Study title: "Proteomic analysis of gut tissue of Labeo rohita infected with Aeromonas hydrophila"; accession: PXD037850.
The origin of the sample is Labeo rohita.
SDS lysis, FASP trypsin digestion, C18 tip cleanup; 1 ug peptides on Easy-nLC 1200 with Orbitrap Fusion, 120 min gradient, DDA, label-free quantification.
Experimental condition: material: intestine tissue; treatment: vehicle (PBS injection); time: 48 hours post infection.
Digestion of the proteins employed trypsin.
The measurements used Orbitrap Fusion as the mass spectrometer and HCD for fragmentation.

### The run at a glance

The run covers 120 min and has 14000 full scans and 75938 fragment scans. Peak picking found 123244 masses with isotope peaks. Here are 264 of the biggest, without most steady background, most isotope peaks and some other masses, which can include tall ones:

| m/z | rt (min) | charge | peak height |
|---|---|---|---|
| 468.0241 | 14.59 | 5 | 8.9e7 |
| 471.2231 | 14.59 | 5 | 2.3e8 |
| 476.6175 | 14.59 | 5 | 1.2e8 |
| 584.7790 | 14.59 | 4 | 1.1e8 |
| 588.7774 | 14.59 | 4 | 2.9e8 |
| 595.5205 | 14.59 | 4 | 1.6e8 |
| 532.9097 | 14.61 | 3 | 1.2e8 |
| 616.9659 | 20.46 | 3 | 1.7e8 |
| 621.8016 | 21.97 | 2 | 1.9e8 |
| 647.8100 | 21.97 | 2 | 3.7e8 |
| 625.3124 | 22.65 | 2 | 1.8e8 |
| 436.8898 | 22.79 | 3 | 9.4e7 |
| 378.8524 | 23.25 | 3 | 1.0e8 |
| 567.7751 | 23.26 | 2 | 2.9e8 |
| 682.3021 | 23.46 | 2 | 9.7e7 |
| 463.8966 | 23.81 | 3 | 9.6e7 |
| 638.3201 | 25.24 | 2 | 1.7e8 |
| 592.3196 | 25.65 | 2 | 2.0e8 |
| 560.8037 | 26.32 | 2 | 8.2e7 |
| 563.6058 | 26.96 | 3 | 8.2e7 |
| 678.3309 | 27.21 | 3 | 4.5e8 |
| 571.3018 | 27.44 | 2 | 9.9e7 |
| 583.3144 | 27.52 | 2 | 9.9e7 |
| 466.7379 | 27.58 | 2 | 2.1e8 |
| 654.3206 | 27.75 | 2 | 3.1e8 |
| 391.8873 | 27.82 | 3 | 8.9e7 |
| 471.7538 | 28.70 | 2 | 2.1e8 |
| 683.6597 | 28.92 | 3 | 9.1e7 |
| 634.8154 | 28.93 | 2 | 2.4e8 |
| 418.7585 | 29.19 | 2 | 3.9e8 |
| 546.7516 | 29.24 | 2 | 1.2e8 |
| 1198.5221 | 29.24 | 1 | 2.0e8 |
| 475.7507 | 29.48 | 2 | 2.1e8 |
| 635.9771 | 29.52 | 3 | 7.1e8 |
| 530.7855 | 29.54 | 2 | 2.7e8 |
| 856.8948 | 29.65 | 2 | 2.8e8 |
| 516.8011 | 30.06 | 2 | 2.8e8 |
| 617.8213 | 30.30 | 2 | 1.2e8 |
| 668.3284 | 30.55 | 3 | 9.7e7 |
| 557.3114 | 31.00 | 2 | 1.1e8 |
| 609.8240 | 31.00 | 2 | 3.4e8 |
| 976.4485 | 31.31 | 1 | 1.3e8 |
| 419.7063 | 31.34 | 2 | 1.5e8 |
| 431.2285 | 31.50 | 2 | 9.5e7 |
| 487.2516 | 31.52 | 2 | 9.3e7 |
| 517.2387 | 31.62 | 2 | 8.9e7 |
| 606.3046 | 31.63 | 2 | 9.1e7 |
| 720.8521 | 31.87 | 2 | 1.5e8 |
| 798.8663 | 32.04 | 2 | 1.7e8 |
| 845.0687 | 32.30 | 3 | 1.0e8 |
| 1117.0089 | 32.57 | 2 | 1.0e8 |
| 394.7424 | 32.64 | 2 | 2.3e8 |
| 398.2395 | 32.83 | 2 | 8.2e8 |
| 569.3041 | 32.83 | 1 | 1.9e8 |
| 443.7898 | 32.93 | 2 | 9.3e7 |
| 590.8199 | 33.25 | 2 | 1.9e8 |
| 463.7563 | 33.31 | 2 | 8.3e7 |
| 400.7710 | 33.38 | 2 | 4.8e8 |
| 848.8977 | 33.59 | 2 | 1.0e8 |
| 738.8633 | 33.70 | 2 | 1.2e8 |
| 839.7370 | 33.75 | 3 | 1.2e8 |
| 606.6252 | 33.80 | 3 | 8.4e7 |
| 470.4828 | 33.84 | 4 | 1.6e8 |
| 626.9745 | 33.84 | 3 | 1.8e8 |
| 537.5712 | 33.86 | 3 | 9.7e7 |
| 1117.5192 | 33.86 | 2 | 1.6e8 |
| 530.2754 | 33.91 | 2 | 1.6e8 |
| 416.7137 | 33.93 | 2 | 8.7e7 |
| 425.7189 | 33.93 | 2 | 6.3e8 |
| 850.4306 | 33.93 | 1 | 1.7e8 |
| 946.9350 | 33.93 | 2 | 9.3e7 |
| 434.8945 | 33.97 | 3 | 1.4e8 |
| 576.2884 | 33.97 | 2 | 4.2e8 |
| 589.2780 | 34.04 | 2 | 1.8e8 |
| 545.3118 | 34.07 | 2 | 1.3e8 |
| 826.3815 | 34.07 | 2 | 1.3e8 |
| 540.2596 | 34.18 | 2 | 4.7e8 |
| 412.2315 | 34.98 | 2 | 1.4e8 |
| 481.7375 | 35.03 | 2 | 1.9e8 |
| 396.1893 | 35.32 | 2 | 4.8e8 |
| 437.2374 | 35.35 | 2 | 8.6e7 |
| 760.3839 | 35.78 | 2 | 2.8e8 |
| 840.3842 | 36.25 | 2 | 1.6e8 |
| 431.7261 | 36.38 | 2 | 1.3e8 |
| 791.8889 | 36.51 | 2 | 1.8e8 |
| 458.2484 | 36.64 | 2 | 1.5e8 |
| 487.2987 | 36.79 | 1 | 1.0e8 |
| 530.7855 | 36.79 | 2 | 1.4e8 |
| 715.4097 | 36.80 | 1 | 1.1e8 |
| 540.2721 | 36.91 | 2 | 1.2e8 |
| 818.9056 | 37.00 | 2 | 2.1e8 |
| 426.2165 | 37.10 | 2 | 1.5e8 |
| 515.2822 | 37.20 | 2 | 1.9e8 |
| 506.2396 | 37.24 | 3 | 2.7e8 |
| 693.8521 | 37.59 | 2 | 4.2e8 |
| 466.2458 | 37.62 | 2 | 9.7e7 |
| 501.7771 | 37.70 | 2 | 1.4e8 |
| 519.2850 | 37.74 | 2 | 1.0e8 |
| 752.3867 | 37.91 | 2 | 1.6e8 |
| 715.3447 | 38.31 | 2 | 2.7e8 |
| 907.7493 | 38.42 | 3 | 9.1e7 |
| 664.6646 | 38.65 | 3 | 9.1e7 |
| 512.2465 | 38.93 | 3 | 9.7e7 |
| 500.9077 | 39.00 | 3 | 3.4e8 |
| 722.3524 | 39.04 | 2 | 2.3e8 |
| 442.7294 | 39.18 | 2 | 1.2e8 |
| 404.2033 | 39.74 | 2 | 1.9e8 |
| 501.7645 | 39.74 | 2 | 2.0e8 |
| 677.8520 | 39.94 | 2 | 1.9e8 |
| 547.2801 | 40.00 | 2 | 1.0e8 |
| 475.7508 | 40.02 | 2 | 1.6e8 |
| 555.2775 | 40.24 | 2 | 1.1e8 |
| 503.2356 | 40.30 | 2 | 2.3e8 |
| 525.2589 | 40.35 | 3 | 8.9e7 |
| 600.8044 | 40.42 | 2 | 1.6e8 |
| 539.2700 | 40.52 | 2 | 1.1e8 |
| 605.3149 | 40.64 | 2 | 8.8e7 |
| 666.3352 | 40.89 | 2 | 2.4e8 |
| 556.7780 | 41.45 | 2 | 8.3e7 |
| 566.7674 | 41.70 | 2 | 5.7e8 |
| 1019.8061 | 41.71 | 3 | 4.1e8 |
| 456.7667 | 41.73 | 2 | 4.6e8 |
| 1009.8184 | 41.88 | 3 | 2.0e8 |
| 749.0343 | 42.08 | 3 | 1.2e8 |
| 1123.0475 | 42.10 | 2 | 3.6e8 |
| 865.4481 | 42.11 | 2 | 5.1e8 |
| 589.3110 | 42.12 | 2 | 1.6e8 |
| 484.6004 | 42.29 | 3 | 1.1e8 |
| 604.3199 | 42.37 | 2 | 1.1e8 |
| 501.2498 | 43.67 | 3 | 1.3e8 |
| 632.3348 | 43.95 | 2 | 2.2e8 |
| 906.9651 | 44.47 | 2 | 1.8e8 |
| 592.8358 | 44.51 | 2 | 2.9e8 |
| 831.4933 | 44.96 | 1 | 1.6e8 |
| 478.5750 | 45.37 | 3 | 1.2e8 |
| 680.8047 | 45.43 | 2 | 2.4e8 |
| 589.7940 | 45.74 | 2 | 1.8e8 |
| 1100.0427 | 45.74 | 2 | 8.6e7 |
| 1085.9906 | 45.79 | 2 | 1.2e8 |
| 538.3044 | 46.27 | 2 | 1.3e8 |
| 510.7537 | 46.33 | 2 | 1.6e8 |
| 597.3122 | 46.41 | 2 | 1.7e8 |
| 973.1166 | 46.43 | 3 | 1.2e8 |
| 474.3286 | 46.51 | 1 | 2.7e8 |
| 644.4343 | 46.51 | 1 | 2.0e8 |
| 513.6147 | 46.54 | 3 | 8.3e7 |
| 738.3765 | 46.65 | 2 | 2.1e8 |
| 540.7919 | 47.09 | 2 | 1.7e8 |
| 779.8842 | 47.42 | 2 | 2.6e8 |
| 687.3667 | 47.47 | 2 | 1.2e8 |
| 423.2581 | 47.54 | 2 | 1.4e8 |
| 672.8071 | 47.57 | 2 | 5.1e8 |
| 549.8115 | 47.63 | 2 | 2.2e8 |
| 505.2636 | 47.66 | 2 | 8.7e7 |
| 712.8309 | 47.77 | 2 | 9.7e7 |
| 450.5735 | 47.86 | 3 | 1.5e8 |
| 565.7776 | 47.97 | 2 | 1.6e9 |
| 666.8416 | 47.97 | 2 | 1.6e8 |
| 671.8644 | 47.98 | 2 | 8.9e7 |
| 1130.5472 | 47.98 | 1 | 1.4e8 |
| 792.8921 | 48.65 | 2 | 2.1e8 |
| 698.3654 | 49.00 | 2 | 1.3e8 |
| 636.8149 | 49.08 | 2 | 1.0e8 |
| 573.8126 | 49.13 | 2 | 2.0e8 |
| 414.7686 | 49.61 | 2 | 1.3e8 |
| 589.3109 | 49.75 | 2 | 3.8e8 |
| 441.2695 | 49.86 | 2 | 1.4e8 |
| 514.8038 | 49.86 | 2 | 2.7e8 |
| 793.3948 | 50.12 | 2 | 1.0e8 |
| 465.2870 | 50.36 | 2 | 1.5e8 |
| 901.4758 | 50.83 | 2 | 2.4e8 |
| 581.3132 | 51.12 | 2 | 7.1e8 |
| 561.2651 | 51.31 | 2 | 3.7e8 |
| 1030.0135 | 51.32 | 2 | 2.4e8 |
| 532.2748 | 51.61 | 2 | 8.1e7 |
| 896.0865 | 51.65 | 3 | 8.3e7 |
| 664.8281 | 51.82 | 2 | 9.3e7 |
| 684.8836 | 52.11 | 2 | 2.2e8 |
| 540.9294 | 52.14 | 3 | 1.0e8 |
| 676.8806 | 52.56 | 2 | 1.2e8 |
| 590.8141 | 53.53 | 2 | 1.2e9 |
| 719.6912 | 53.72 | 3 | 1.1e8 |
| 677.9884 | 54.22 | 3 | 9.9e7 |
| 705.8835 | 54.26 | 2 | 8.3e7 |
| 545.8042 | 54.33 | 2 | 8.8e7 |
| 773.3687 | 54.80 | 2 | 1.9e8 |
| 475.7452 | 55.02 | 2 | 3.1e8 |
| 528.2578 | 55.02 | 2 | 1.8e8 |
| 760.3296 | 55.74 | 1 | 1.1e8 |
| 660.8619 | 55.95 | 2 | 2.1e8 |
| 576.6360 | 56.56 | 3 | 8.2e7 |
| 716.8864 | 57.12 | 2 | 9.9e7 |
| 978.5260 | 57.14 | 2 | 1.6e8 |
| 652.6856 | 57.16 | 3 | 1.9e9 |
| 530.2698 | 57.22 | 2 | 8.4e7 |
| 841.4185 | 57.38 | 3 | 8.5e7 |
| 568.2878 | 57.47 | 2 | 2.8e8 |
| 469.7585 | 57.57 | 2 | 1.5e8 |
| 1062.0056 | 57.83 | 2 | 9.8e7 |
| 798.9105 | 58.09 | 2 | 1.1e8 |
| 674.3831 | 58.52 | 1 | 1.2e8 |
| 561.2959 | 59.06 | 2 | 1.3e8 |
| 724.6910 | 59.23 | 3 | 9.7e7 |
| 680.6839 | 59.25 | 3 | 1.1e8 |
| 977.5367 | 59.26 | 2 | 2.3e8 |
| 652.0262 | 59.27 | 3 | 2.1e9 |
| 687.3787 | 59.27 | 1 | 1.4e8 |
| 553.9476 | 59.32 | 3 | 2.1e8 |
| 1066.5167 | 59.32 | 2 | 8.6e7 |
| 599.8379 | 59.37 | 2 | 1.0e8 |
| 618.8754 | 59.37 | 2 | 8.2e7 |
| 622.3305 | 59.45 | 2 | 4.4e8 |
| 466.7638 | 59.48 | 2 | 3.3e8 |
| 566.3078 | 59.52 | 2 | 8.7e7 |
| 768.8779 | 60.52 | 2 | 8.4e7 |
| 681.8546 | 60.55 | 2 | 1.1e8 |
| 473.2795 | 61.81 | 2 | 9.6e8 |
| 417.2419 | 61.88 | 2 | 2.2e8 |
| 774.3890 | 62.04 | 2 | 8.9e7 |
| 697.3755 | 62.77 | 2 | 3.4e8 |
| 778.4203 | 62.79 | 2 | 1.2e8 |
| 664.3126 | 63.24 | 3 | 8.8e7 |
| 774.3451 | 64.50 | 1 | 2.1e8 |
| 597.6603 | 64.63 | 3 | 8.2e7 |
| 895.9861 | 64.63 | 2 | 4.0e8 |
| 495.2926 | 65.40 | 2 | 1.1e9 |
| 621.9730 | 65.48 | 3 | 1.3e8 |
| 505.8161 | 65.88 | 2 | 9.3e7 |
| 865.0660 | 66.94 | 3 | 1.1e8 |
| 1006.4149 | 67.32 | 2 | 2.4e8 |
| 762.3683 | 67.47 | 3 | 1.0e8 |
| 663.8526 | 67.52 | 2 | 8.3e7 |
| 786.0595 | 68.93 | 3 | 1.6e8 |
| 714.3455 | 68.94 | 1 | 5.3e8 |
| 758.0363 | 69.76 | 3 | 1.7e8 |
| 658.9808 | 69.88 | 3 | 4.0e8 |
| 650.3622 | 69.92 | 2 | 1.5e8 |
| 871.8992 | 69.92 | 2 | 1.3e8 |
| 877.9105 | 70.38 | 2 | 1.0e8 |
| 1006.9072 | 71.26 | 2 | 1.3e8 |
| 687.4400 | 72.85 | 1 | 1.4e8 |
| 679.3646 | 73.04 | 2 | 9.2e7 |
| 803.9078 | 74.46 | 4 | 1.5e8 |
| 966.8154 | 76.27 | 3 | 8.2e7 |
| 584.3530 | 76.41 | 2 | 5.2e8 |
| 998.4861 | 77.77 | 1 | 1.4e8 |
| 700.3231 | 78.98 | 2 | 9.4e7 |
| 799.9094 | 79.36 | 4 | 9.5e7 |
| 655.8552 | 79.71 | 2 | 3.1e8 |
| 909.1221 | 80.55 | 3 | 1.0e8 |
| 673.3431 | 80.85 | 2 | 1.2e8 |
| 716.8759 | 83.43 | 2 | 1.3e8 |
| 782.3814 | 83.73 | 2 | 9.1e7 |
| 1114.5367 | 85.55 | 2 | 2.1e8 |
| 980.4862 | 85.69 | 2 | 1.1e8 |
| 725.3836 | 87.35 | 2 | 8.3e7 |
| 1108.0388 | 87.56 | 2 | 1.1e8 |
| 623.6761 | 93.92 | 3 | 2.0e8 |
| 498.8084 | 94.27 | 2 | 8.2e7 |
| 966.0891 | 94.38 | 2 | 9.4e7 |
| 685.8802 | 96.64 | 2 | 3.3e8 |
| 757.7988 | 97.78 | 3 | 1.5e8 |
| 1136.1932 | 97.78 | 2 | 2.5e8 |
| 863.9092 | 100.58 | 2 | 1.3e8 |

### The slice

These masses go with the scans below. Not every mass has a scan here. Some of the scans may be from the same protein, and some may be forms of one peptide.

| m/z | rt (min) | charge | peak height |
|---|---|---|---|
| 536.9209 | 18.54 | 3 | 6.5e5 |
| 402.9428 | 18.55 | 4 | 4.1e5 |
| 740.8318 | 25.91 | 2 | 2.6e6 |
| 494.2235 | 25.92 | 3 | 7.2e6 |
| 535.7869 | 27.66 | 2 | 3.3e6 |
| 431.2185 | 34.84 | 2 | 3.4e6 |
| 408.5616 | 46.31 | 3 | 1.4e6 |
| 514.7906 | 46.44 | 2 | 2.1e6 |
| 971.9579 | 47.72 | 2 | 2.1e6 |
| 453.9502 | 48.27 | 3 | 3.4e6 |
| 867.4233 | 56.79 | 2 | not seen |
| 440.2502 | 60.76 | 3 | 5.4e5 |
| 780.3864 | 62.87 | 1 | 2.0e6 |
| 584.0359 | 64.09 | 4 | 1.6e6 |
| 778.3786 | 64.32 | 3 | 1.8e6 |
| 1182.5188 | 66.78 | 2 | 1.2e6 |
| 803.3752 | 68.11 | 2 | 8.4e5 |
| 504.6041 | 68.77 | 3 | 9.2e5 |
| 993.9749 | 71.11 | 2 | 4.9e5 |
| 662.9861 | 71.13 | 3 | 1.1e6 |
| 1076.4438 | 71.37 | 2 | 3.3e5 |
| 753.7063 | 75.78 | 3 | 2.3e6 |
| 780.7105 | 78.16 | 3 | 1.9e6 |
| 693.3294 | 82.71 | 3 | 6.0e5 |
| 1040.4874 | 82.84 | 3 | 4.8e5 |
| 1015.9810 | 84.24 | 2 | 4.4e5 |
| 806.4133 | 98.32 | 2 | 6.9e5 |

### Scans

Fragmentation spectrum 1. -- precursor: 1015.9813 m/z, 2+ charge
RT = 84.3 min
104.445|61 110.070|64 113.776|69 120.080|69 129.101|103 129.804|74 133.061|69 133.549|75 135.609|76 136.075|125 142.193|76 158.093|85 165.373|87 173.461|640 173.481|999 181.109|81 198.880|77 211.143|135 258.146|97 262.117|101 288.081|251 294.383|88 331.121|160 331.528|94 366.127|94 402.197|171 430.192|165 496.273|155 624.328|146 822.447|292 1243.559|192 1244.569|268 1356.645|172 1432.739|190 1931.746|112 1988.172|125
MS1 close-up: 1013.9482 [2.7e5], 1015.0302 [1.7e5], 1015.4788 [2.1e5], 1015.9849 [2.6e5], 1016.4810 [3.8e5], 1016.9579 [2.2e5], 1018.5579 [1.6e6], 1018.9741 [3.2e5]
Top candidate: TDNVMILGDFNADGAYVSK via the M+1 peak - 0.90
Source protein: Deoxyribonuclease (ROHU_015971, A0A498NLQ4)
Peaks accounted for: 1244.57 y12 M+1 | 1243.56 y12 | 1356.65 y13 | 402.20 a4 | 430.19 b4 | 331.12 b3 | 496.27 y4 | 624.33 y6 | 136.08 Imm-Y | 129.10 y1-H2O | 120.08 Imm-F

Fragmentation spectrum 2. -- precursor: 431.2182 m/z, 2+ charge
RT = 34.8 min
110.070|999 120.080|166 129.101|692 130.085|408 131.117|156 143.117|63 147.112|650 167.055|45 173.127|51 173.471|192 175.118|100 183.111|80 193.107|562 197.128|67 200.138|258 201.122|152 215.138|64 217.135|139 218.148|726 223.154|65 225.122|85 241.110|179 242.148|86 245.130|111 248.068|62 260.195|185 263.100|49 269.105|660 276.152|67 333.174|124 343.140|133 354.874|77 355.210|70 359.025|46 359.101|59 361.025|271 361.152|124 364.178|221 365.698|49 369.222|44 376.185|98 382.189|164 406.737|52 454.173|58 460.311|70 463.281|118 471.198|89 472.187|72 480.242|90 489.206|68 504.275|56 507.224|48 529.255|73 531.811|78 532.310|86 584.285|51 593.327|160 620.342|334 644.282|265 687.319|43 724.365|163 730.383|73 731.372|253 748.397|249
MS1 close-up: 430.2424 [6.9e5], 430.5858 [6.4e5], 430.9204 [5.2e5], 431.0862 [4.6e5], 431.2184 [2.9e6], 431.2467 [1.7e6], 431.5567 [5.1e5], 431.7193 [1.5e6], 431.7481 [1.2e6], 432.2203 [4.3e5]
Top candidate: HMLFDAK - 0.99
Source protein: ATP synthase subunit b (H4Q32_007308, A0ABQ8MGA3)
Peaks accounted for: 110.07 Imm-H | 218.15 y2 | 129.10 y1-H2O | 269.11 b2 | 147.11 y1 | 130.09 y1-NH3 | 644.28 b5 | 200.14 y2-H2O | 364.18 b3-H2O | 241.11 a2 | 120.08 Imm-F | 382.19 b3 | 724.37 y6 | 593.33 y5 | 201.12 y2-NH3 | 217.14 internal ML-CO | 333.17 y3 | 245.13 internal ML | 376.19 internal LFD | 480.24 y4 | 529.26 b4 | 263.10 internal FD | 507.22 internal MLFD

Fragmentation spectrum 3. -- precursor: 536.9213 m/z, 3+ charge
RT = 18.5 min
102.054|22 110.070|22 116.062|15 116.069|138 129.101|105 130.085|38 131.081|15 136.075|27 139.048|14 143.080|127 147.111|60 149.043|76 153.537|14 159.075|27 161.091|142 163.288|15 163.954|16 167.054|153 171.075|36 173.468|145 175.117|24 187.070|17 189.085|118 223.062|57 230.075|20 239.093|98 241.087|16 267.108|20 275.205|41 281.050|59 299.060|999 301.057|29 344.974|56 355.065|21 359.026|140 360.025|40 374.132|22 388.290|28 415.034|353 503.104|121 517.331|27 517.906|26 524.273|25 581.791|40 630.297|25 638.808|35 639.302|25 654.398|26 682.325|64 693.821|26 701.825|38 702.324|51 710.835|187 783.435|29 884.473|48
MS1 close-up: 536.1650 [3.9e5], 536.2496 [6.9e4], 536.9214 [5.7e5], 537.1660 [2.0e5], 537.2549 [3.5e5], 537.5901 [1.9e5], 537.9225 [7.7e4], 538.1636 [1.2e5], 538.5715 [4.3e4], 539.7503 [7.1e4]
Top candidate: STGSNDYTEHEIKK - 0.99
Source protein: Basigin isoform X1 (ROHU_003888, A0A498NT52)
Peaks accounted for: 710.84 y12++ | 161.09 a2 | 189.09 b2 | 129.10 y1-H2O | 682.33 y11++ | 147.11 y1 | 702.32 y12-NH3++ | 884.47 y7 | 275.21 y2 | 581.79 y9++ | 130.09 y1-NH3 | 701.83 y12-H2O++ | 171.08 b2-H2O | 638.81 y10++ | 783.44 y6 | 388.29 y3 | 517.33 y4 | 136.08 Imm-Y | 654.40 y5 | 524.27 y8++ | 630.30 y10-NH3++ | 102.05 Imm-E | 110.07 Imm-H

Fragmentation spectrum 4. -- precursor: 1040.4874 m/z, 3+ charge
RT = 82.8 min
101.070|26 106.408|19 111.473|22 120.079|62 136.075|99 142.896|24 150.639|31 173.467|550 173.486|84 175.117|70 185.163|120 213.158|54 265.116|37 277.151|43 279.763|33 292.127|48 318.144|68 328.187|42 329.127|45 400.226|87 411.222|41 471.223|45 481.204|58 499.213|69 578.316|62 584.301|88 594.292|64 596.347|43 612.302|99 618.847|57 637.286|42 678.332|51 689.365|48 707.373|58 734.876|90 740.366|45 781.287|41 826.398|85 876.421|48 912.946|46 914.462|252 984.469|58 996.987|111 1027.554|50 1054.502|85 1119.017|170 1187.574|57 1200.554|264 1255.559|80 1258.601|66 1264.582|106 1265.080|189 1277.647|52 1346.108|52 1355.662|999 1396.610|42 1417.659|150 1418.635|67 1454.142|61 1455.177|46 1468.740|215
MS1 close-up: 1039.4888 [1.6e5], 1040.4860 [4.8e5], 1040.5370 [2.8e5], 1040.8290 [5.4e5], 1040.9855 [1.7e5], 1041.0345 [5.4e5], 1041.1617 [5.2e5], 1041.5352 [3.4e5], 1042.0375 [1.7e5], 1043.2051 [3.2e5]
Top candidate: LVDTYQYEDNQVGDEDAFSREPFILR - 0.90
Source protein: Deoxyribonuclease (ROHU_015971, A0A498NLQ4)
Peaks accounted for: 1200.55 y20++ | 1265.08 y21++ M+1 | 1119.02 y19++ | 185.16 a2 | 996.99 y17++ | 1264.58 y21++ | 136.08 Imm-Y | 1054.50 y18++ | 826.40 y14++ | 1255.56 y21-H2O++ | 175.12 y1 | 120.08 Imm-F | 1454.14 y24++ | 213.16 b2 | 1346.11 y22++ | 740.37 y12++ | 1396.61 y23++ | 328.19 b3 | 411.22 b4-H2O | 101.07 Imm-Q

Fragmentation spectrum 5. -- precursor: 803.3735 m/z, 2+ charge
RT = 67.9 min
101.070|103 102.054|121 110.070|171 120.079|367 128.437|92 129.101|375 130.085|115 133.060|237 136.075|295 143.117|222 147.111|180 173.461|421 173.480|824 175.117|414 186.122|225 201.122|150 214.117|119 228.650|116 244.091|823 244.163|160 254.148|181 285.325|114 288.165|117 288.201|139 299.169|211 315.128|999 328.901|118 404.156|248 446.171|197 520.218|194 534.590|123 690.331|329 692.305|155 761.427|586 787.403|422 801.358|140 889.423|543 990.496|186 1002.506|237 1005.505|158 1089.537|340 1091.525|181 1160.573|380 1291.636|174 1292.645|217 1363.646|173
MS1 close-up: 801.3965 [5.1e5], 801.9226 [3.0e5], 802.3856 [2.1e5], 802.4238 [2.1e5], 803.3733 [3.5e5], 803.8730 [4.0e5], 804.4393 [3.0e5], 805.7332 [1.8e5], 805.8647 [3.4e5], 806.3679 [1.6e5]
Top candidate: DQAMASLAQGIEDEK - 0.99
Source protein: ATP synthase subunit b (H4Q32_007308, A0ABQ8MGA3)
Peaks accounted for: 315.13 b3 | 244.09 b2 | 889.42 y8 | 1160.57 y11 | 129.10 y1-H2O | 1089.54 y10 | 690.33 y6 | 1002.51 y9 | 1292.65 y12 M+1 | 299.17 internal QGI | 446.17 b4 | 520.22 y4 | 147.11 y1 | 1291.64 y12 | 801.36 y7-NH3 | 102.05 Imm-E | 130.09 y1-NH3 | 101.07 Imm-Q

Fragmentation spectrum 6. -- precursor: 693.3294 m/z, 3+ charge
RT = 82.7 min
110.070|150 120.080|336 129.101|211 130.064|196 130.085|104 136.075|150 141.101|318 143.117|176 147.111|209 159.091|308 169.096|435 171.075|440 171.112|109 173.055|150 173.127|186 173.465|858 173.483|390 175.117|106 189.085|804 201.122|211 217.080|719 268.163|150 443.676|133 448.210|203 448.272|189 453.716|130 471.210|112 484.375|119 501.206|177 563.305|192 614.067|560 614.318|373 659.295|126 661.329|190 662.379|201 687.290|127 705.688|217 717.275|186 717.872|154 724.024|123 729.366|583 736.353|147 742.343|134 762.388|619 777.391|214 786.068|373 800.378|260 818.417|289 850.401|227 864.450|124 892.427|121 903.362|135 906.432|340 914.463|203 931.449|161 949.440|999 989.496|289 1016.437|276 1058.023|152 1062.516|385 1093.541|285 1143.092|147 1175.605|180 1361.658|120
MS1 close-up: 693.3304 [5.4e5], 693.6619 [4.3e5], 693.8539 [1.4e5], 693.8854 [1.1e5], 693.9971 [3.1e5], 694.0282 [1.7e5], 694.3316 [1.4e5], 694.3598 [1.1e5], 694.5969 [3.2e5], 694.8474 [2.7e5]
Top candidate: TDTDFHWLIGDDVDTTVK - 0.99
Source protein: Deoxyribonuclease (ROHU_015971, A0A498NLQ4)
Peaks accounted for: 949.44 y9 | 189.09 a2 | 217.08 b2 | 1062.52 y10 | 120.08 Imm-F | 159.09 Imm-W | 1016.44 b8 | 777.39 y7 | 129.10 y1-H2O | 147.11 y1 | 662.38 y6 | 563.31 y5 | 448.27 y4 | 717.28 b6 | 1175.61 y11 | 501.21 internal TDFH | 931.45 y16++ | 110.07 Imm-H | 903.36 b7 | 892.43 y8 | 1361.66 y12 | 471.21 internal FHW | 130.09 y1-NH3

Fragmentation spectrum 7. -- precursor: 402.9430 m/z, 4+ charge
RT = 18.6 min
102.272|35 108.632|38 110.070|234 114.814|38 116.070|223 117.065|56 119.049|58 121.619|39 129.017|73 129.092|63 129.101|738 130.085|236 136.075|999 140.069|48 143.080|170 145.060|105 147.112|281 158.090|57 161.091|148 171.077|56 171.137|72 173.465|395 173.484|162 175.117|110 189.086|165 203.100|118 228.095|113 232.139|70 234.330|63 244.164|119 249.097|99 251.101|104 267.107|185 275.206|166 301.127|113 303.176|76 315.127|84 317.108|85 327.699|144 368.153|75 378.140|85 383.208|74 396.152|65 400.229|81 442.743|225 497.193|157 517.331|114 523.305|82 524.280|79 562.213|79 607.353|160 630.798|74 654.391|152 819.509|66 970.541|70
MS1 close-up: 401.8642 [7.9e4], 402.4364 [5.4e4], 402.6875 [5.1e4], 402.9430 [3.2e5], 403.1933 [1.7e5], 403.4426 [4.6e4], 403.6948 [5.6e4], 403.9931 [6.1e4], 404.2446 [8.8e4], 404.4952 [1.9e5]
The same neutral mass as scan 3, in a different charge state and at about the same time. Recurring here: that scan's b2, y1, y2, y4, y5 and y8++.
Top candidate: STGSNDYTEHEIKK - 0.99
Source protein: Basigin isoform X1 (ROHU_003888, A0A498NT52)
Peaks accounted for: 136.08 Imm-Y | 129.10 y1-H2O | 147.11 y1 | 130.09 y1-NH3 | 110.07 Imm-H | 442.74 y7++ | 267.11 internal EH | 275.21 y2 | 189.09 b2 | 497.19 internal TEHE | 654.39 y5 | 161.09 a2 | 327.70 y5++ | 517.33 y4 | 228.10 b3-H2O | 145.06 internal GS | 249.10 internal EH-H2O | 317.11 internal SND | 378.14 internal EHE-H2O | 315.13 b4-H2O | 524.28 y8++ | 562.21 b6 | 368.15 internal TEH | 383.21 y6-H2O++ | 396.15 internal EHE | 117.07 internal GS-CO | 171.08 b2-H2O

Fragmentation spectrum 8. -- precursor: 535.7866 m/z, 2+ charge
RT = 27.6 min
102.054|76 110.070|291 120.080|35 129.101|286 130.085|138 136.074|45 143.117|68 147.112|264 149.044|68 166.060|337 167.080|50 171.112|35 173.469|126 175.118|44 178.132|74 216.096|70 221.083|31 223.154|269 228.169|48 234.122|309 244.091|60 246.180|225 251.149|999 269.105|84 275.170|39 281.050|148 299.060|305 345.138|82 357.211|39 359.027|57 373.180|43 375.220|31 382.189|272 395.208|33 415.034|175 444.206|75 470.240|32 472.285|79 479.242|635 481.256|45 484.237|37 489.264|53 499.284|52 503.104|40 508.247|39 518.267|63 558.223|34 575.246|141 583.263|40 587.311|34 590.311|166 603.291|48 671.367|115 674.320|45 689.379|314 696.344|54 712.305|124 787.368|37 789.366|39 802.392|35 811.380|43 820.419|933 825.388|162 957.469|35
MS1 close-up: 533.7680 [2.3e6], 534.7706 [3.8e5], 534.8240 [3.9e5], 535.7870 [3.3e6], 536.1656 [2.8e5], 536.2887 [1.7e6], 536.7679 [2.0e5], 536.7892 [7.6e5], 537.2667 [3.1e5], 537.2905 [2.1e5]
Top candidate: LHMVTNEVK - 0.99
Source protein: ATP synthase subunit b (H4Q32_007308, A0ABQ8MGA3)
Peaks accounted for: 251.15 b2 | 820.42 y7 | 479.24 y8++ | 689.38 y6 | 110.07 Imm-H | 129.10 y1-H2O | 382.19 b3 | 223.15 a2 | 147.11 y1 | 246.18 y2 | 590.31 y5 | 825.39 b7 | 130.09 y1-NH3 | 671.37 y6-H2O | 269.11 internal HM | 345.14 internal TNE | 102.05 Imm-E | 444.21 internal VTNE | 216.10 internal TN | 244.09 internal NE | 696.34 b6 | 489.26 y4 | 228.17 y2-H2O | 481.26 b4 | 357.21 y3-H2O | 957.47 y8 | 470.24 y8-H2O++ | 375.22 y3

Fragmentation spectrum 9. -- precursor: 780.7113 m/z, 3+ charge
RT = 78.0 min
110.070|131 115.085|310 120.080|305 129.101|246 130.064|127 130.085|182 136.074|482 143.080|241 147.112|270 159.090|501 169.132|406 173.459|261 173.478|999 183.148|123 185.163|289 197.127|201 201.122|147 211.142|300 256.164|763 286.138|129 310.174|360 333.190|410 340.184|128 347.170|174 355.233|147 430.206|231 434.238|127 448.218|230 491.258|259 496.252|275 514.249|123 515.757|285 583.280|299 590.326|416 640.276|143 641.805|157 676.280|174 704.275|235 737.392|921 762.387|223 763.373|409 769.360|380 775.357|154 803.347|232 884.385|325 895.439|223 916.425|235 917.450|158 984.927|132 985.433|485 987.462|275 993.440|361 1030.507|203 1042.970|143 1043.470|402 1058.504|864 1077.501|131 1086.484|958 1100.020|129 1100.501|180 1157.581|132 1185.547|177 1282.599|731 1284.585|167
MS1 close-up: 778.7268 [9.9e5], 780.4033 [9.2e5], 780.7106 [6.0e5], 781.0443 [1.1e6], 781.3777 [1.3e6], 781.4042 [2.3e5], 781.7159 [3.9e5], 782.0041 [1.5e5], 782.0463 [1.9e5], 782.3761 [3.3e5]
Top candidate: AALVC[Carbamidomethyl]VSHGYPVTTDWSWYK - 0.99
Source protein: Basigin isoform X1 (ROHU_003888, A0A498NT52)
Peaks accounted for: 1086.48 y8 | 1058.50 b10 | 256.16 b3 | 1282.60 y10 | 159.09 Imm-W | 985.43 y7 | 136.07 Imm-Y | 169.13 internal PV-CO | 769.36 y5 | 993.44 y16++ | 310.17 y2 | 884.39 y6 | 115.09 a2 | 583.28 y4 | 496.25 y3 | 147.11 y1 | 129.10 y1-H2O | 143.08 b2 | 448.22 b9++ | 895.44 b9 | 1030.51 a10 | 197.13 internal PV | 130.09 y1-NH3 | 1185.55 y9 | 641.81 y10++ | 355.23 b4 | 201.12 internal VT | 1042.97 y17++ | 984.93 y16-NH3++ | 110.07 Imm-H | 514.25 internal PVTTD

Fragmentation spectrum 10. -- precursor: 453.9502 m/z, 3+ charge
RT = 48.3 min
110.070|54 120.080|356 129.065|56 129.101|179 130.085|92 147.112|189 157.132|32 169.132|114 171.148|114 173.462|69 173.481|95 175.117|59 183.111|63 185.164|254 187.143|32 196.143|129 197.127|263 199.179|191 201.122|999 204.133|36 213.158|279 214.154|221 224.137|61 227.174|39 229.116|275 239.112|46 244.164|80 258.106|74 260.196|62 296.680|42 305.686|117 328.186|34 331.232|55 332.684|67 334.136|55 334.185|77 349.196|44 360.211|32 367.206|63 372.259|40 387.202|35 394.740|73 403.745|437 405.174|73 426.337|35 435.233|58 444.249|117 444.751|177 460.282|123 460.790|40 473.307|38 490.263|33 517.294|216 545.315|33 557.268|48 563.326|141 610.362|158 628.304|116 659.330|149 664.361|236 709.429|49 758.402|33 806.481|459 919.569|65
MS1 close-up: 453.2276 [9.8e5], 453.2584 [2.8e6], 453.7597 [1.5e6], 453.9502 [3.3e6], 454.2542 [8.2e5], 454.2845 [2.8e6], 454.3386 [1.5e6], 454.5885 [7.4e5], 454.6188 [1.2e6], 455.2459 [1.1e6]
Top candidate: DLVLIPVHTKPK - 0.99
Source protein: Deoxyribonuclease (ROHU_015971, A0A498NLQ4)
Peaks accounted for: 201.12 a2 | 806.48 y7 | 403.75 y7++ | 213.16 internal LV | 229.12 b2 | 197.13 internal PV | 185.16 internal LV-CO | 199.18 internal LI-CO | 147.11 y1 | 129.10 y1-H2O | 610.36 y5 | 563.33 internal PVHTK | 460.28 y8++ | 305.69 y5++ | 169.13 internal PV-CO | 130.09 y1-NH3 | 244.16 y2 | 334.19 internal PVH | 394.74 y7-H2O++ | 919.57 y8 | 367.21 internal HTK | 435.23 internal PVHT | 110.07 Imm-H | 709.43 y6 | 239.11 internal HT | 349.20 internal HTK-H2O | 296.68 y5-H2O++ | 372.26 y3 | 227.17 internal LI | 473.31 y4 | 328.19 b3

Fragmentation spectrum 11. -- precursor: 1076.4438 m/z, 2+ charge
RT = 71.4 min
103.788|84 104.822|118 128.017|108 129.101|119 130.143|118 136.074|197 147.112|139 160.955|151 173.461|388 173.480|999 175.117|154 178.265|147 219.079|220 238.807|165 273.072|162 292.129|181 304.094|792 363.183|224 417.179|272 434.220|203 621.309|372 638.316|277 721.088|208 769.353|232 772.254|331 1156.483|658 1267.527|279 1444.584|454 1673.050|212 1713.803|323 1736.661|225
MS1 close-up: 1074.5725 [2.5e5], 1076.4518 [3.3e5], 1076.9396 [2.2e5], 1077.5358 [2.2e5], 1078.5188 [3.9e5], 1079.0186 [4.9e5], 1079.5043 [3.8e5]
Top candidate: DMGLYQC[Carbamidomethyl]QGNSEMGFATDK - 0.99
Source protein: Basigin isoform X1 (ROHU_003888, A0A498NT52)
Peaks accounted for: 304.09 b3 | 1156.48 y11 | 1444.58 y13 | 1267.53 y12-NH3 | 638.32 y6 | 417.18 b4 | 769.35 y7 | 363.18 y3 | 219.08 a2 | 434.22 y4 | 136.07 Imm-Y | 292.13 internal YQ | 147.11 y1 | 129.10 y1-H2O

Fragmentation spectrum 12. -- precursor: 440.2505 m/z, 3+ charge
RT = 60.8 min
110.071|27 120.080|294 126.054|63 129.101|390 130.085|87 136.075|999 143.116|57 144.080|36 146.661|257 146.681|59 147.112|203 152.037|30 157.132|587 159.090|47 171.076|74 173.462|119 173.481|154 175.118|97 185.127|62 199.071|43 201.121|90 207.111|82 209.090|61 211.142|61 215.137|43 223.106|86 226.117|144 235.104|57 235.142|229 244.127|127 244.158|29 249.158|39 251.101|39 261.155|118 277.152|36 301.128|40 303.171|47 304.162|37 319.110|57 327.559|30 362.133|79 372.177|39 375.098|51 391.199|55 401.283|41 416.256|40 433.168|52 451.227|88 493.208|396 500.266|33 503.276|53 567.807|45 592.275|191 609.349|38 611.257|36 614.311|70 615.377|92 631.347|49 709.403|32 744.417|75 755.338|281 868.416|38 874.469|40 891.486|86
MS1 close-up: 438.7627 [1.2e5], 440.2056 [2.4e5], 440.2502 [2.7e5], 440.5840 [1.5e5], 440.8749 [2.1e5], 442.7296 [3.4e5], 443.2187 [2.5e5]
Top candidate: AIDKFLQELNK - 0.98
Source protein: Deoxyribonuclease (ROHU_015971, A0A498NLQ4)
Peaks accounted for: 157.13 a2 | 129.10 y1-H2O | 120.08 Imm-F | 147.11 y1 | 244.13 y2-NH3 | 261.16 y2 | 130.09 y1-NH3 | 891.49 y7 | 744.42 y6 | 614.31 y5-NH3 | 185.13 b2 | 503.28 y4 | 567.81 y9++ | 874.47 y7-NH3

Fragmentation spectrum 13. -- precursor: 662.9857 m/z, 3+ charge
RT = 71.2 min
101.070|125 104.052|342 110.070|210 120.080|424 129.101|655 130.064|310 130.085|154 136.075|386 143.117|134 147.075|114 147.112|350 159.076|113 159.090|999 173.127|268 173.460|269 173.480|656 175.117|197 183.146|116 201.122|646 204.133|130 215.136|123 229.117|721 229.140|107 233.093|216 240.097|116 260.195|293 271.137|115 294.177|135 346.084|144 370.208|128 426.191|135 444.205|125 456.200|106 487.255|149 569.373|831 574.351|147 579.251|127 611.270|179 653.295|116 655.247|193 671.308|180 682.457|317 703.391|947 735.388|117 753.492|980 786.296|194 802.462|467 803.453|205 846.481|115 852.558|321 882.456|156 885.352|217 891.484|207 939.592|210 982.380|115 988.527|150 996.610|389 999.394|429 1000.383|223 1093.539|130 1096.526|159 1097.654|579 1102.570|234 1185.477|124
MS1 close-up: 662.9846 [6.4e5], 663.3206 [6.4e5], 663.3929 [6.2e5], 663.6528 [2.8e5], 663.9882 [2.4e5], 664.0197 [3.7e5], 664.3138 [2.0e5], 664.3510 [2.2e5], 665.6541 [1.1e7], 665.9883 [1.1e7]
Top candidate: MEQEHMVNWVEQSVIK - 0.99
Source protein: ATP synthase subunit b (H4Q32_007308, A0ABQ8MGA3)
Peaks accounted for: 159.09 Imm-W | 703.39 y6 | 129.10 y1-H2O | 802.46 y7 | 999.39 b8 | 147.11 y1 | 104.05 Imm-M | 260.20 y2 | 1102.57 y9 | 885.35 b7 | 233.09 a2 | 110.07 Imm-H | 786.30 b6 | 655.25 b5 | 130.09 y1-NH3 | 988.53 y8 | 574.35 y5 | 101.07 Imm-Q | 444.21 internal VEQS | 1185.48 b9 | 215.14 y4-NH3++ | 735.39 y12++ | 982.38 b8-NH3
Likely interfering peptide: VETGSVALPAIIR, 2+, precursor 663.39. Ions: 175.12 y1 | 229.12 b2 | 569.37 y5 | 682.46 y6 | 753.49 y7 | 852.56 y8 | 939.59 y9 | 996.61 y10 | 1097.65 y11

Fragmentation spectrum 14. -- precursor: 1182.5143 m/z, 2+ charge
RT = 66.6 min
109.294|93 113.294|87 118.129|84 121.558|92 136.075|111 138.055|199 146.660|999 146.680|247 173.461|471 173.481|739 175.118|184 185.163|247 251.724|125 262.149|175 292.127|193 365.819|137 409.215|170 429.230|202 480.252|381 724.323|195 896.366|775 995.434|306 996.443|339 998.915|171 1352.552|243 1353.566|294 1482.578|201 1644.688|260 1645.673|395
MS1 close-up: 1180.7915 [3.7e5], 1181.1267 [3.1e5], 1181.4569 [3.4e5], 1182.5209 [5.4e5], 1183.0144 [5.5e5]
Top candidate: LVDTYQYEDNQVGDEDAFSR - 0.99
Source protein: Deoxyribonuclease (ROHU_015971, A0A498NLQ4)
Peaks accounted for: 896.37 y8 | 480.25 y4 | 996.44 y9 M+1 | 995.43 y9 | 1353.57 y12 M+1 | 185.16 a2 | 1352.55 y12 | 429.23 b4 | 724.32 y6 | 292.13 internal YQ | 175.12 y1 | 262.15 y2 | 409.22 y3 | 136.08 Imm-Y

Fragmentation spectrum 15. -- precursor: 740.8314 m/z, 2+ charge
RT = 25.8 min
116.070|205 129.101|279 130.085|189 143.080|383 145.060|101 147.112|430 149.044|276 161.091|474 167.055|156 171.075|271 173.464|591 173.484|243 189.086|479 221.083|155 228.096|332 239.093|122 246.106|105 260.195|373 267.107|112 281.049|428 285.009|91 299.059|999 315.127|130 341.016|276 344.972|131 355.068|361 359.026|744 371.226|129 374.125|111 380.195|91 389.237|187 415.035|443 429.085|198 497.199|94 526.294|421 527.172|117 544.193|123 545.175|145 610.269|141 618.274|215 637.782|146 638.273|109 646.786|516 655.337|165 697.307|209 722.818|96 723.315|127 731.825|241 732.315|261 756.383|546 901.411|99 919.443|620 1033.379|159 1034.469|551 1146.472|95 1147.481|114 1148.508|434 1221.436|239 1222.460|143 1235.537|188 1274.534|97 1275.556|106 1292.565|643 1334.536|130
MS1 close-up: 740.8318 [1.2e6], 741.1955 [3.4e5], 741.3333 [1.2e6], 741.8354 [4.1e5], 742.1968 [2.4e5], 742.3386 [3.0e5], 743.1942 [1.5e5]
Relative to scan 3, the neutral mass is about 128.09 Da lighter. Shared peaks include scan 3's b2 and y1. Moved by the same mass: that scan's y3 to 260.20 (y2 here), y4 to 389.24 (y3 here), y5 to 526.29 (y4 here), y6 to 655.34 (y5 here), y7 to 756.38 (y6 here).
Top candidate: STGSNDYTEHEIK - 0.99
Source protein: Basigin isoform X1 (ROHU_003888, A0A498NT52)
Peaks accounted for: 1292.57 y11 | 919.44 y7 | 1034.47 y8 | 756.38 y6 | 646.79 y11++ | 189.09 b2 | 161.09 a2 | 1148.51 y9 | 147.11 y1 | 526.29 y4 | 260.20 y2 | 228.10 b3-H2O | 129.10 y1-H2O | 171.08 b2-H2O | 732.32 p-NH3++ | 731.83 p-H2O++ | 618.27 y10++ | 697.31 y12++ | 130.09 y1-NH3 | 1235.54 y10 | 389.24 y3 | 655.34 y5 | 637.78 y11-H2O++ | 545.18 b6-NH3 | 1334.54 b12 | 315.13 b4-H2O | 371.23 y3-H2O | 544.19 b6-H2O | 267.11 internal EH | 374.13 internal GSND | 638.27 y11-NH3++ | 246.11 b3 | 145.06 internal GS | 497.20 internal TEHE

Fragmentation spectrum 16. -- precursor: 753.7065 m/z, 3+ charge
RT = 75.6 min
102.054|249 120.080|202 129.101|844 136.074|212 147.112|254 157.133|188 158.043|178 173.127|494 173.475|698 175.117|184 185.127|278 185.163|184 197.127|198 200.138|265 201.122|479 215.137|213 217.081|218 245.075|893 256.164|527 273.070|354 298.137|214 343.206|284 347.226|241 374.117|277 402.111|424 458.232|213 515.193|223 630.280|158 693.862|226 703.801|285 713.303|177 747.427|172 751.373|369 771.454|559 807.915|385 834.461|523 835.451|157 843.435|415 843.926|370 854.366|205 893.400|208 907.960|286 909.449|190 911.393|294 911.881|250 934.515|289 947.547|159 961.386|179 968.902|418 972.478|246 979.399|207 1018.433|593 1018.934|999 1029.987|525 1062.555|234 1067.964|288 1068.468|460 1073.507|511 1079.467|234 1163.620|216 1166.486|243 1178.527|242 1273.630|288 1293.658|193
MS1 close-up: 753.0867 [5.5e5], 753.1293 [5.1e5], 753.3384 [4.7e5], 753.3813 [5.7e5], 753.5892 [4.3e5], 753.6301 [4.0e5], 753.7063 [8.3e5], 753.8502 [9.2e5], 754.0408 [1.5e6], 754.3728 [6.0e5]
Top candidate: LSDEEALDISDHYPVEVSLK - 0.99
Source protein: Deoxyribonuclease (ROHU_015971, A0A498NLQ4)
Peaks accounted for: 129.10 y1-H2O | 771.45 y7 | 1029.99 y18++ | 173.13 a2 | 201.12 b2 | 843.44 y15++ | 807.92 y14++ | 751.37 y13++ | 934.52 y8 | 1273.63 y11 | 907.96 y16++ | 374.12 internal DEE | 147.11 y1 | 102.05 Imm-E | 972.48 y17++ | 347.23 y3 | 693.86 y12++ | 298.14 b3-H2O | 215.14 y4-NH3++ | 136.07 Imm-Y

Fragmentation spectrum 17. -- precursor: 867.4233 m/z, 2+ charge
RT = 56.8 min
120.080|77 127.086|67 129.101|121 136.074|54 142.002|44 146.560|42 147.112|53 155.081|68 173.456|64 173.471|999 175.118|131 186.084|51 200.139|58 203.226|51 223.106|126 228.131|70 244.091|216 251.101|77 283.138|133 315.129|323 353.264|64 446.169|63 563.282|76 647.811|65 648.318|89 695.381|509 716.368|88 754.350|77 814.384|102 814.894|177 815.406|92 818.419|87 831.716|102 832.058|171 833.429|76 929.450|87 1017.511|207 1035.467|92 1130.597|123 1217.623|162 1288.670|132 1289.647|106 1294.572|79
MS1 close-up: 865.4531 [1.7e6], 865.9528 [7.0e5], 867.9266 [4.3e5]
Relative to scan 5, the neutral mass is about 128.10 Da heavier. The peaks in common include scan 5's b2, b3, b4 and y1. Shifted by that mass: that scan's y4 to 648.32 (y5 here), y6 to 818.42 (y7 here), y8 to 1017.51 (y9 here), y9 to 1130.60 (y10 here), y10 to 1217.62 (y11 here).
Top candidate: DQAMASLAQGIEDEKK - 0.99
Source protein: ATP synthase subunit b (H4Q32_007308, A0ABQ8MGA3)
Peaks accounted for: 315.13 b3 | 244.09 b2 | 1017.51 y9 | 1217.62 y11 | 1288.67 y12 | 1130.60 y10 | 129.10 y1-H2O | 648.32 y5 | 929.45 y8-NH3 | 818.42 y7 | 446.17 b4 | 147.11 y1

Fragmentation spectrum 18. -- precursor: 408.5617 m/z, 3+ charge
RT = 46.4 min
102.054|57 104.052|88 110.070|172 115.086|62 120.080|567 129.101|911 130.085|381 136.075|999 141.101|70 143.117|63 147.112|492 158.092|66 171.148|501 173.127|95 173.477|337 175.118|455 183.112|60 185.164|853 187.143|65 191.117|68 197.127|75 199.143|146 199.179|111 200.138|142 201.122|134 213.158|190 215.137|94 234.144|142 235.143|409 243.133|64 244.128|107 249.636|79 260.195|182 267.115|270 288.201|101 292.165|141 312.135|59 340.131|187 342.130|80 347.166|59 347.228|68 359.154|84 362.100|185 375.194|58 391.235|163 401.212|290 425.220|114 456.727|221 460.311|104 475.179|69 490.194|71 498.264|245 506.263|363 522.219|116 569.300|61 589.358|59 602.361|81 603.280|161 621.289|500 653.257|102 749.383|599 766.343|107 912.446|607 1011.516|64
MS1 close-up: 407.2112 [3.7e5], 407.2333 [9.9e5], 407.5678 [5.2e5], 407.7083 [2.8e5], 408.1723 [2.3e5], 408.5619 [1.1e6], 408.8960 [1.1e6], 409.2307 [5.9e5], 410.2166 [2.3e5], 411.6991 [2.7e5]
Top candidate: IVVYKDDMLK - 0.99
Source protein: Deoxyribonuclease (ROHU_015971, A0A498NLQ4)
Peaks accounted for: 136.08 Imm-Y | 129.10 y1-H2O | 185.16 a2 | 912.45 y7 | 749.38 y6 | 171.15 internal VV-CO | 621.29 y5 | 147.11 y1 | 130.09 y1-NH3 | 506.26 y4 | 456.73 y7++ | 213.16 b2 | 362.10 internal DDM | 260.20 y2 | 391.24 y3 | 603.28 y5-H2O | 199.14 internal VV | 292.17 internal YK | 522.22 internal YKDD | 244.13 internal KD | 104.05 Imm-M | 359.15 internal KDD | 490.19 internal KDDM | 1011.52 y8 | 375.19 y6++

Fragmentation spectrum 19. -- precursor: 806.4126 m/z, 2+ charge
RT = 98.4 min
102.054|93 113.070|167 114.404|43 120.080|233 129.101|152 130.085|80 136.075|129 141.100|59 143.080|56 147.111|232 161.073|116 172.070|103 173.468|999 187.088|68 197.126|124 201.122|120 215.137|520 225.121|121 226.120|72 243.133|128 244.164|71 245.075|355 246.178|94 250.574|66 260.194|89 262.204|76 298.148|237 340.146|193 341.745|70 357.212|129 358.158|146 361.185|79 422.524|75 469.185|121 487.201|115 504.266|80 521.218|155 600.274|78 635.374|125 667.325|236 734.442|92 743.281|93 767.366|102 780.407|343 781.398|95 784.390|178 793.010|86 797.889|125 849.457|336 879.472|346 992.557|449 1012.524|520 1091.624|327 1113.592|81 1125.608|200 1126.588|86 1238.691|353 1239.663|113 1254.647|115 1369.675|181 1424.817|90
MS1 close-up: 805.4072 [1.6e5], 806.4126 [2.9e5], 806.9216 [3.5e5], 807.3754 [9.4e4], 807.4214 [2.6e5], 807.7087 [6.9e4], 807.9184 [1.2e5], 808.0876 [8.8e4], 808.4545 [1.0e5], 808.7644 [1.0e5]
Top candidate: ELDELYDVFLEVK - 0.99
Source protein: Deoxyribonuclease (ROHU_015971, A0A498NLQ4)
Peaks accounted for: 1012.52 y8 | 215.14 a2 | 849.46 y7 | 120.08 Imm-F | 147.11 y1 | 1125.61 y9 | 340.15 b3-H2O | 1369.68 y11 | 521.22 internal DELY | 129.10 y1-H2O | 358.16 b3 | 136.08 Imm-Y | 357.21 y3-H2O | 243.13 b2 | 635.37 y5 | 797.89 p-NH3++ | 469.19 b4-H2O | 225.12 b2-H2O | 1254.65 y10 | 487.20 b4 | 246.18 y2 | 102.05 a1 | 734.44 y6 | 130.09 y1-NH3 | 600.27 b5
Likely interfering peptide: GMGGAFVLVLYDELK, 2+, precursor 806.42. Ions: 260.19 y2 | 667.33 y5 | 780.41 y6 | 879.47 y7 | 992.56 y8 | 1091.62 y9 | 1238.69 y10

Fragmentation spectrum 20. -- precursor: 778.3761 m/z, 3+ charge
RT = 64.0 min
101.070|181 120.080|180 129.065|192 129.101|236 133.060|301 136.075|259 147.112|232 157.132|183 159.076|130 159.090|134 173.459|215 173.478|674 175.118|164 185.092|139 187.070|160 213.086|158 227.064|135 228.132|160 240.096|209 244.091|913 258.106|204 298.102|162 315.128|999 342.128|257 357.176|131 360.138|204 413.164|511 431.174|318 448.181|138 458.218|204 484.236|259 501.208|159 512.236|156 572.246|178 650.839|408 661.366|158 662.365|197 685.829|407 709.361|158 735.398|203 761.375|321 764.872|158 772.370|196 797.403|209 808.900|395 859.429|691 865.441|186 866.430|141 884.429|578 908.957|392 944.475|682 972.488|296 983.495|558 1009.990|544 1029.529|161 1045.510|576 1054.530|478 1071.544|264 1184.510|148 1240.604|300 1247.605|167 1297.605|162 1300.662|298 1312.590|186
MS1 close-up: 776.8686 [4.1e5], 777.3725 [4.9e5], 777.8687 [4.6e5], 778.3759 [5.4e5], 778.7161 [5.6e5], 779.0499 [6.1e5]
Top candidate: DQAMASLAQGIEDEKKEQWR - 0.90
Source protein: ATP synthase subunit b (H4Q32_007308, A0ABQ8MGA3)
Peaks accounted for: 315.13 b3 | 244.09 b2 | 944.48 y16++ | 1045.51 y18++ | 1009.99 y17++ | 808.90 y13++ | 908.96 y15++ | 772.37 p-H2O+++ | 865.44 y14++ | 101.07 Imm-Q | 175.12 y1 | 298.10 b3-NH3 | 764.87 y12-NH3++ | 227.06 b2-NH3 | 159.09 Imm-W
Likely interfering peptide: ADQWAVSYVETSAK, 2+, precursor 777.87. Ions: 147.11 y1 | 187.07 b2 | 501.21 b4 | 572.25 b5 | 797.40 y7 | 884.43 y8 | 983.50 y9 | 1054.53 y10 | 1240.60 y11

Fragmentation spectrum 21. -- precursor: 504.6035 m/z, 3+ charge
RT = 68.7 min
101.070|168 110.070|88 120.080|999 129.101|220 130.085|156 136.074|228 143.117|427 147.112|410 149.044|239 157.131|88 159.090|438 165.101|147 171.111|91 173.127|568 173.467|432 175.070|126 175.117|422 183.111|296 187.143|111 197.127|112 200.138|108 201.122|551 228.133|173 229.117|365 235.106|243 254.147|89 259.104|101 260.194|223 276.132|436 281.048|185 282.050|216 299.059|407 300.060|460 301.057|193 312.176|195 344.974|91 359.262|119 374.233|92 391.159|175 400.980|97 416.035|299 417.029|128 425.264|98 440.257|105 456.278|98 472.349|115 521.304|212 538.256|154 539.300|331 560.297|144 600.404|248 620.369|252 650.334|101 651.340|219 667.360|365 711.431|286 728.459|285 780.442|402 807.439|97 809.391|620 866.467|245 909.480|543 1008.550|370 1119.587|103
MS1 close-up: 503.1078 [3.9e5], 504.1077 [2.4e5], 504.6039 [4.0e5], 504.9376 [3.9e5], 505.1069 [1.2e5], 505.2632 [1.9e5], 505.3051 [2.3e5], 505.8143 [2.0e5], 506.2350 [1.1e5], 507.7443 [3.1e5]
Top candidate: LDFQVELQNLHR - 0.99
Source protein: ATP synthase subunit b (H4Q32_007308, A0ABQ8MGA3)
Peaks accounted for: 120.08 Imm-F | 201.12 a2 | 909.48 y7 | 175.12 y1 | 780.44 y6 | 1008.55 y8 | 229.12 b2 | 667.36 y5 | 539.30 y4 | 312.18 y2 | 391.16 internal DFQ | 101.07 Imm-Q | 560.30 y9-NH3++ | 1119.59 y9-NH3 | 650.33 y5-NH3 | 425.26 y3 | 110.07 Imm-H

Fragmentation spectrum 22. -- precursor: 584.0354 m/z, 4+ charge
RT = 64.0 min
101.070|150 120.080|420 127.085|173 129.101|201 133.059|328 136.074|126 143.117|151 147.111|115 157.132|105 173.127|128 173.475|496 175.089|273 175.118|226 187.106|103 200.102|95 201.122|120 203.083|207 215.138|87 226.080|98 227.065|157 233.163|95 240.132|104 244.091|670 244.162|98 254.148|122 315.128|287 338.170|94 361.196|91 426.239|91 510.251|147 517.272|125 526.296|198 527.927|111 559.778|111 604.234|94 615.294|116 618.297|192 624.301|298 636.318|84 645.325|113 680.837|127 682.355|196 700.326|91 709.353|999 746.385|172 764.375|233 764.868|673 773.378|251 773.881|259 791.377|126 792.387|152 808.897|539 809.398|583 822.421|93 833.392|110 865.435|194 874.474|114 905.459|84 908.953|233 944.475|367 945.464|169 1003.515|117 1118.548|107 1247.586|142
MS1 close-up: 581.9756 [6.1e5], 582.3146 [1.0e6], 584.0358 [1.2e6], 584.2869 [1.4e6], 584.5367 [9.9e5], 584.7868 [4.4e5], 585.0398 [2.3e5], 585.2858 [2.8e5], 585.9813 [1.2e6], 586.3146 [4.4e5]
Same neutral mass as scan 20, in a different charge state and at about the same time. Recurring here: scan 20's b2, b3, y1, y13++, y14++, y15++ and y16++.
Top candidate: DQAMASLAQGIEDEKKEQWR - 0.99
Source protein: ATP synthase subunit b (H4Q32_007308, A0ABQ8MGA3)
Peaks accounted for: 709.35 y11++ | 764.87 y12-NH3++ | 244.09 b2 | 809.40 y13++ M+1 | 808.90 y13++ | 944.48 y16++ | 624.30 y9++ | 315.13 b3 | 175.09 internal AM-CO | 773.88 y12++ M+1 | 773.38 y12++ | 908.95 y15++ | 764.38 y12-H2O++ | 175.12 y1 | 203.08 internal AM | 865.44 y14++ | 618.30 y4 | 746.39 y5 | 227.07 b2-NH3 | 101.07 Imm-Q | 1247.59 y9 | 173.13 internal SL-CO | 680.84 y10++ | 201.12 internal SL | 1003.52 y7 | 615.29 y9-H2O++ | 874.47 y6 | 559.78 y8++ | 1118.55 y8 | 226.08 b2-H2O | 200.10 internal QA | 604.23 b6 | 361.20 y2

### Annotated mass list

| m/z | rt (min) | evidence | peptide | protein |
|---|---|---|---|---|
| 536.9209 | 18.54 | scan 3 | STGSNDYTEHEIKK | Basigin isoform X1 (A0A498NT52) |
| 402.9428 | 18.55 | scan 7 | STGSNDYTEHEIKK | Basigin isoform X1 (A0A498NT52) |
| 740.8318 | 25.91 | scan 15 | STGSNDYTEHEIK | Basigin isoform X1 (A0A498NT52) |
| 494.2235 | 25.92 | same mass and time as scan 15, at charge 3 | STGSNDYTEHEIK | Basigin isoform X1 (A0A498NT52) |
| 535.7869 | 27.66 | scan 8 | LHMVTNEVK | ATP synthase subunit b (A0ABQ8MGA3) |
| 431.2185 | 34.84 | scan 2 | HMLFDAK | ATP synthase subunit b (A0ABQ8MGA3) |
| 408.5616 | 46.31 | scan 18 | IVVYKDDMLK | Deoxyribonuclease (A0A498NLQ4) |
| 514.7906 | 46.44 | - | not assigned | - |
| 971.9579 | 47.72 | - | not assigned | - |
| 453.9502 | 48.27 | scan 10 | DLVLIPVHTKPK | Deoxyribonuclease (A0A498NLQ4) |
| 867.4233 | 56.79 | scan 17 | DQAMASLAQGIEDEKK | ATP synthase subunit b (A0ABQ8MGA3) |
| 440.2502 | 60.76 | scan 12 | AIDKFLQELNK | Deoxyribonuclease (A0A498NLQ4) |
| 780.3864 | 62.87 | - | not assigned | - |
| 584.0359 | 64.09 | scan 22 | DQAMASLAQGIEDEKKEQWR | ATP synthase subunit b (A0ABQ8MGA3) |
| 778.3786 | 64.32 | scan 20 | DQAMASLAQGIEDEKKEQWR | ATP synthase subunit b (A0ABQ8MGA3) |
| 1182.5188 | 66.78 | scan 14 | LVDTYQYEDNQVGDEDAFSR | Deoxyribonuclease (A0A498NLQ4) |
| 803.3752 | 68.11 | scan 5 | DQAMASLAQGIEDEK | ATP synthase subunit b (A0ABQ8MGA3) |
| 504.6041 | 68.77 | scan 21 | LDFQVELQNLHR | ATP synthase subunit b (A0ABQ8MGA3) |
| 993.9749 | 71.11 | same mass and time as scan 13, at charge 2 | MEQEHMVNWVEQSVIK | ATP synthase subunit b (A0ABQ8MGA3) |
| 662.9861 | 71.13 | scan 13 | MEQEHMVNWVEQSVIK | ATP synthase subunit b (A0ABQ8MGA3) |
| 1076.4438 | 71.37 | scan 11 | DMGLYQC[Carbamidomethyl]QGNSEMGFATDK | Basigin isoform X1 (A0A498NT52) |
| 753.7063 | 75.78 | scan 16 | LSDEEALDISDHYPVEVSLK | Deoxyribonuclease (A0A498NLQ4) |
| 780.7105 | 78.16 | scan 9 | AALVC[Carbamidomethyl]VSHGYPVTTDWSWYK | Basigin isoform X1 (A0A498NT52) |
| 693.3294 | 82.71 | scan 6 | TDTDFHWLIGDDVDTTVK | Deoxyribonuclease (A0A498NLQ4) |
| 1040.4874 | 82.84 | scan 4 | LVDTYQYEDNQVGDEDAFSREPFILR | Deoxyribonuclease (A0A498NLQ4) |
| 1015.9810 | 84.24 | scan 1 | TDNVMILGDFNADGAYVSK via the M+1 peak | Deoxyribonuclease (A0A498NLQ4) |
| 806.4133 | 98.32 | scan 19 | ELDELYDVFLEVK | Deoxyribonuclease (A0A498NLQ4) |

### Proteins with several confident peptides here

- Scans 1, 4, 6, 10, 12, 14, 16, 18 and 19: 9 peptides of Deoxyribonuclease (ROHU_015971, A0A498NLQ4). These scans cover residues 51-61, 98-123, 133-144, 149-161, 166-184, 194-211, 221-230 and 248-267 of its 287 residues.
- Scans 2, 5, 8, 13, 17, 20, 21 and 22: 7 peptides of ATP synthase subunit b (H4Q32_007308, A0ABQ8MGA3). These scans cover residues 182-201, 206-212, 228-236, 239-250 and 252-267 of its 298 residues.
- Scans 3, 7, 9, 11 and 15: 4 peptides of Basigin isoform X1 (ROHU_003888, A0A498NT52). These scans cover residues 154-167, 213-232 and 272-290 of its 361 residues.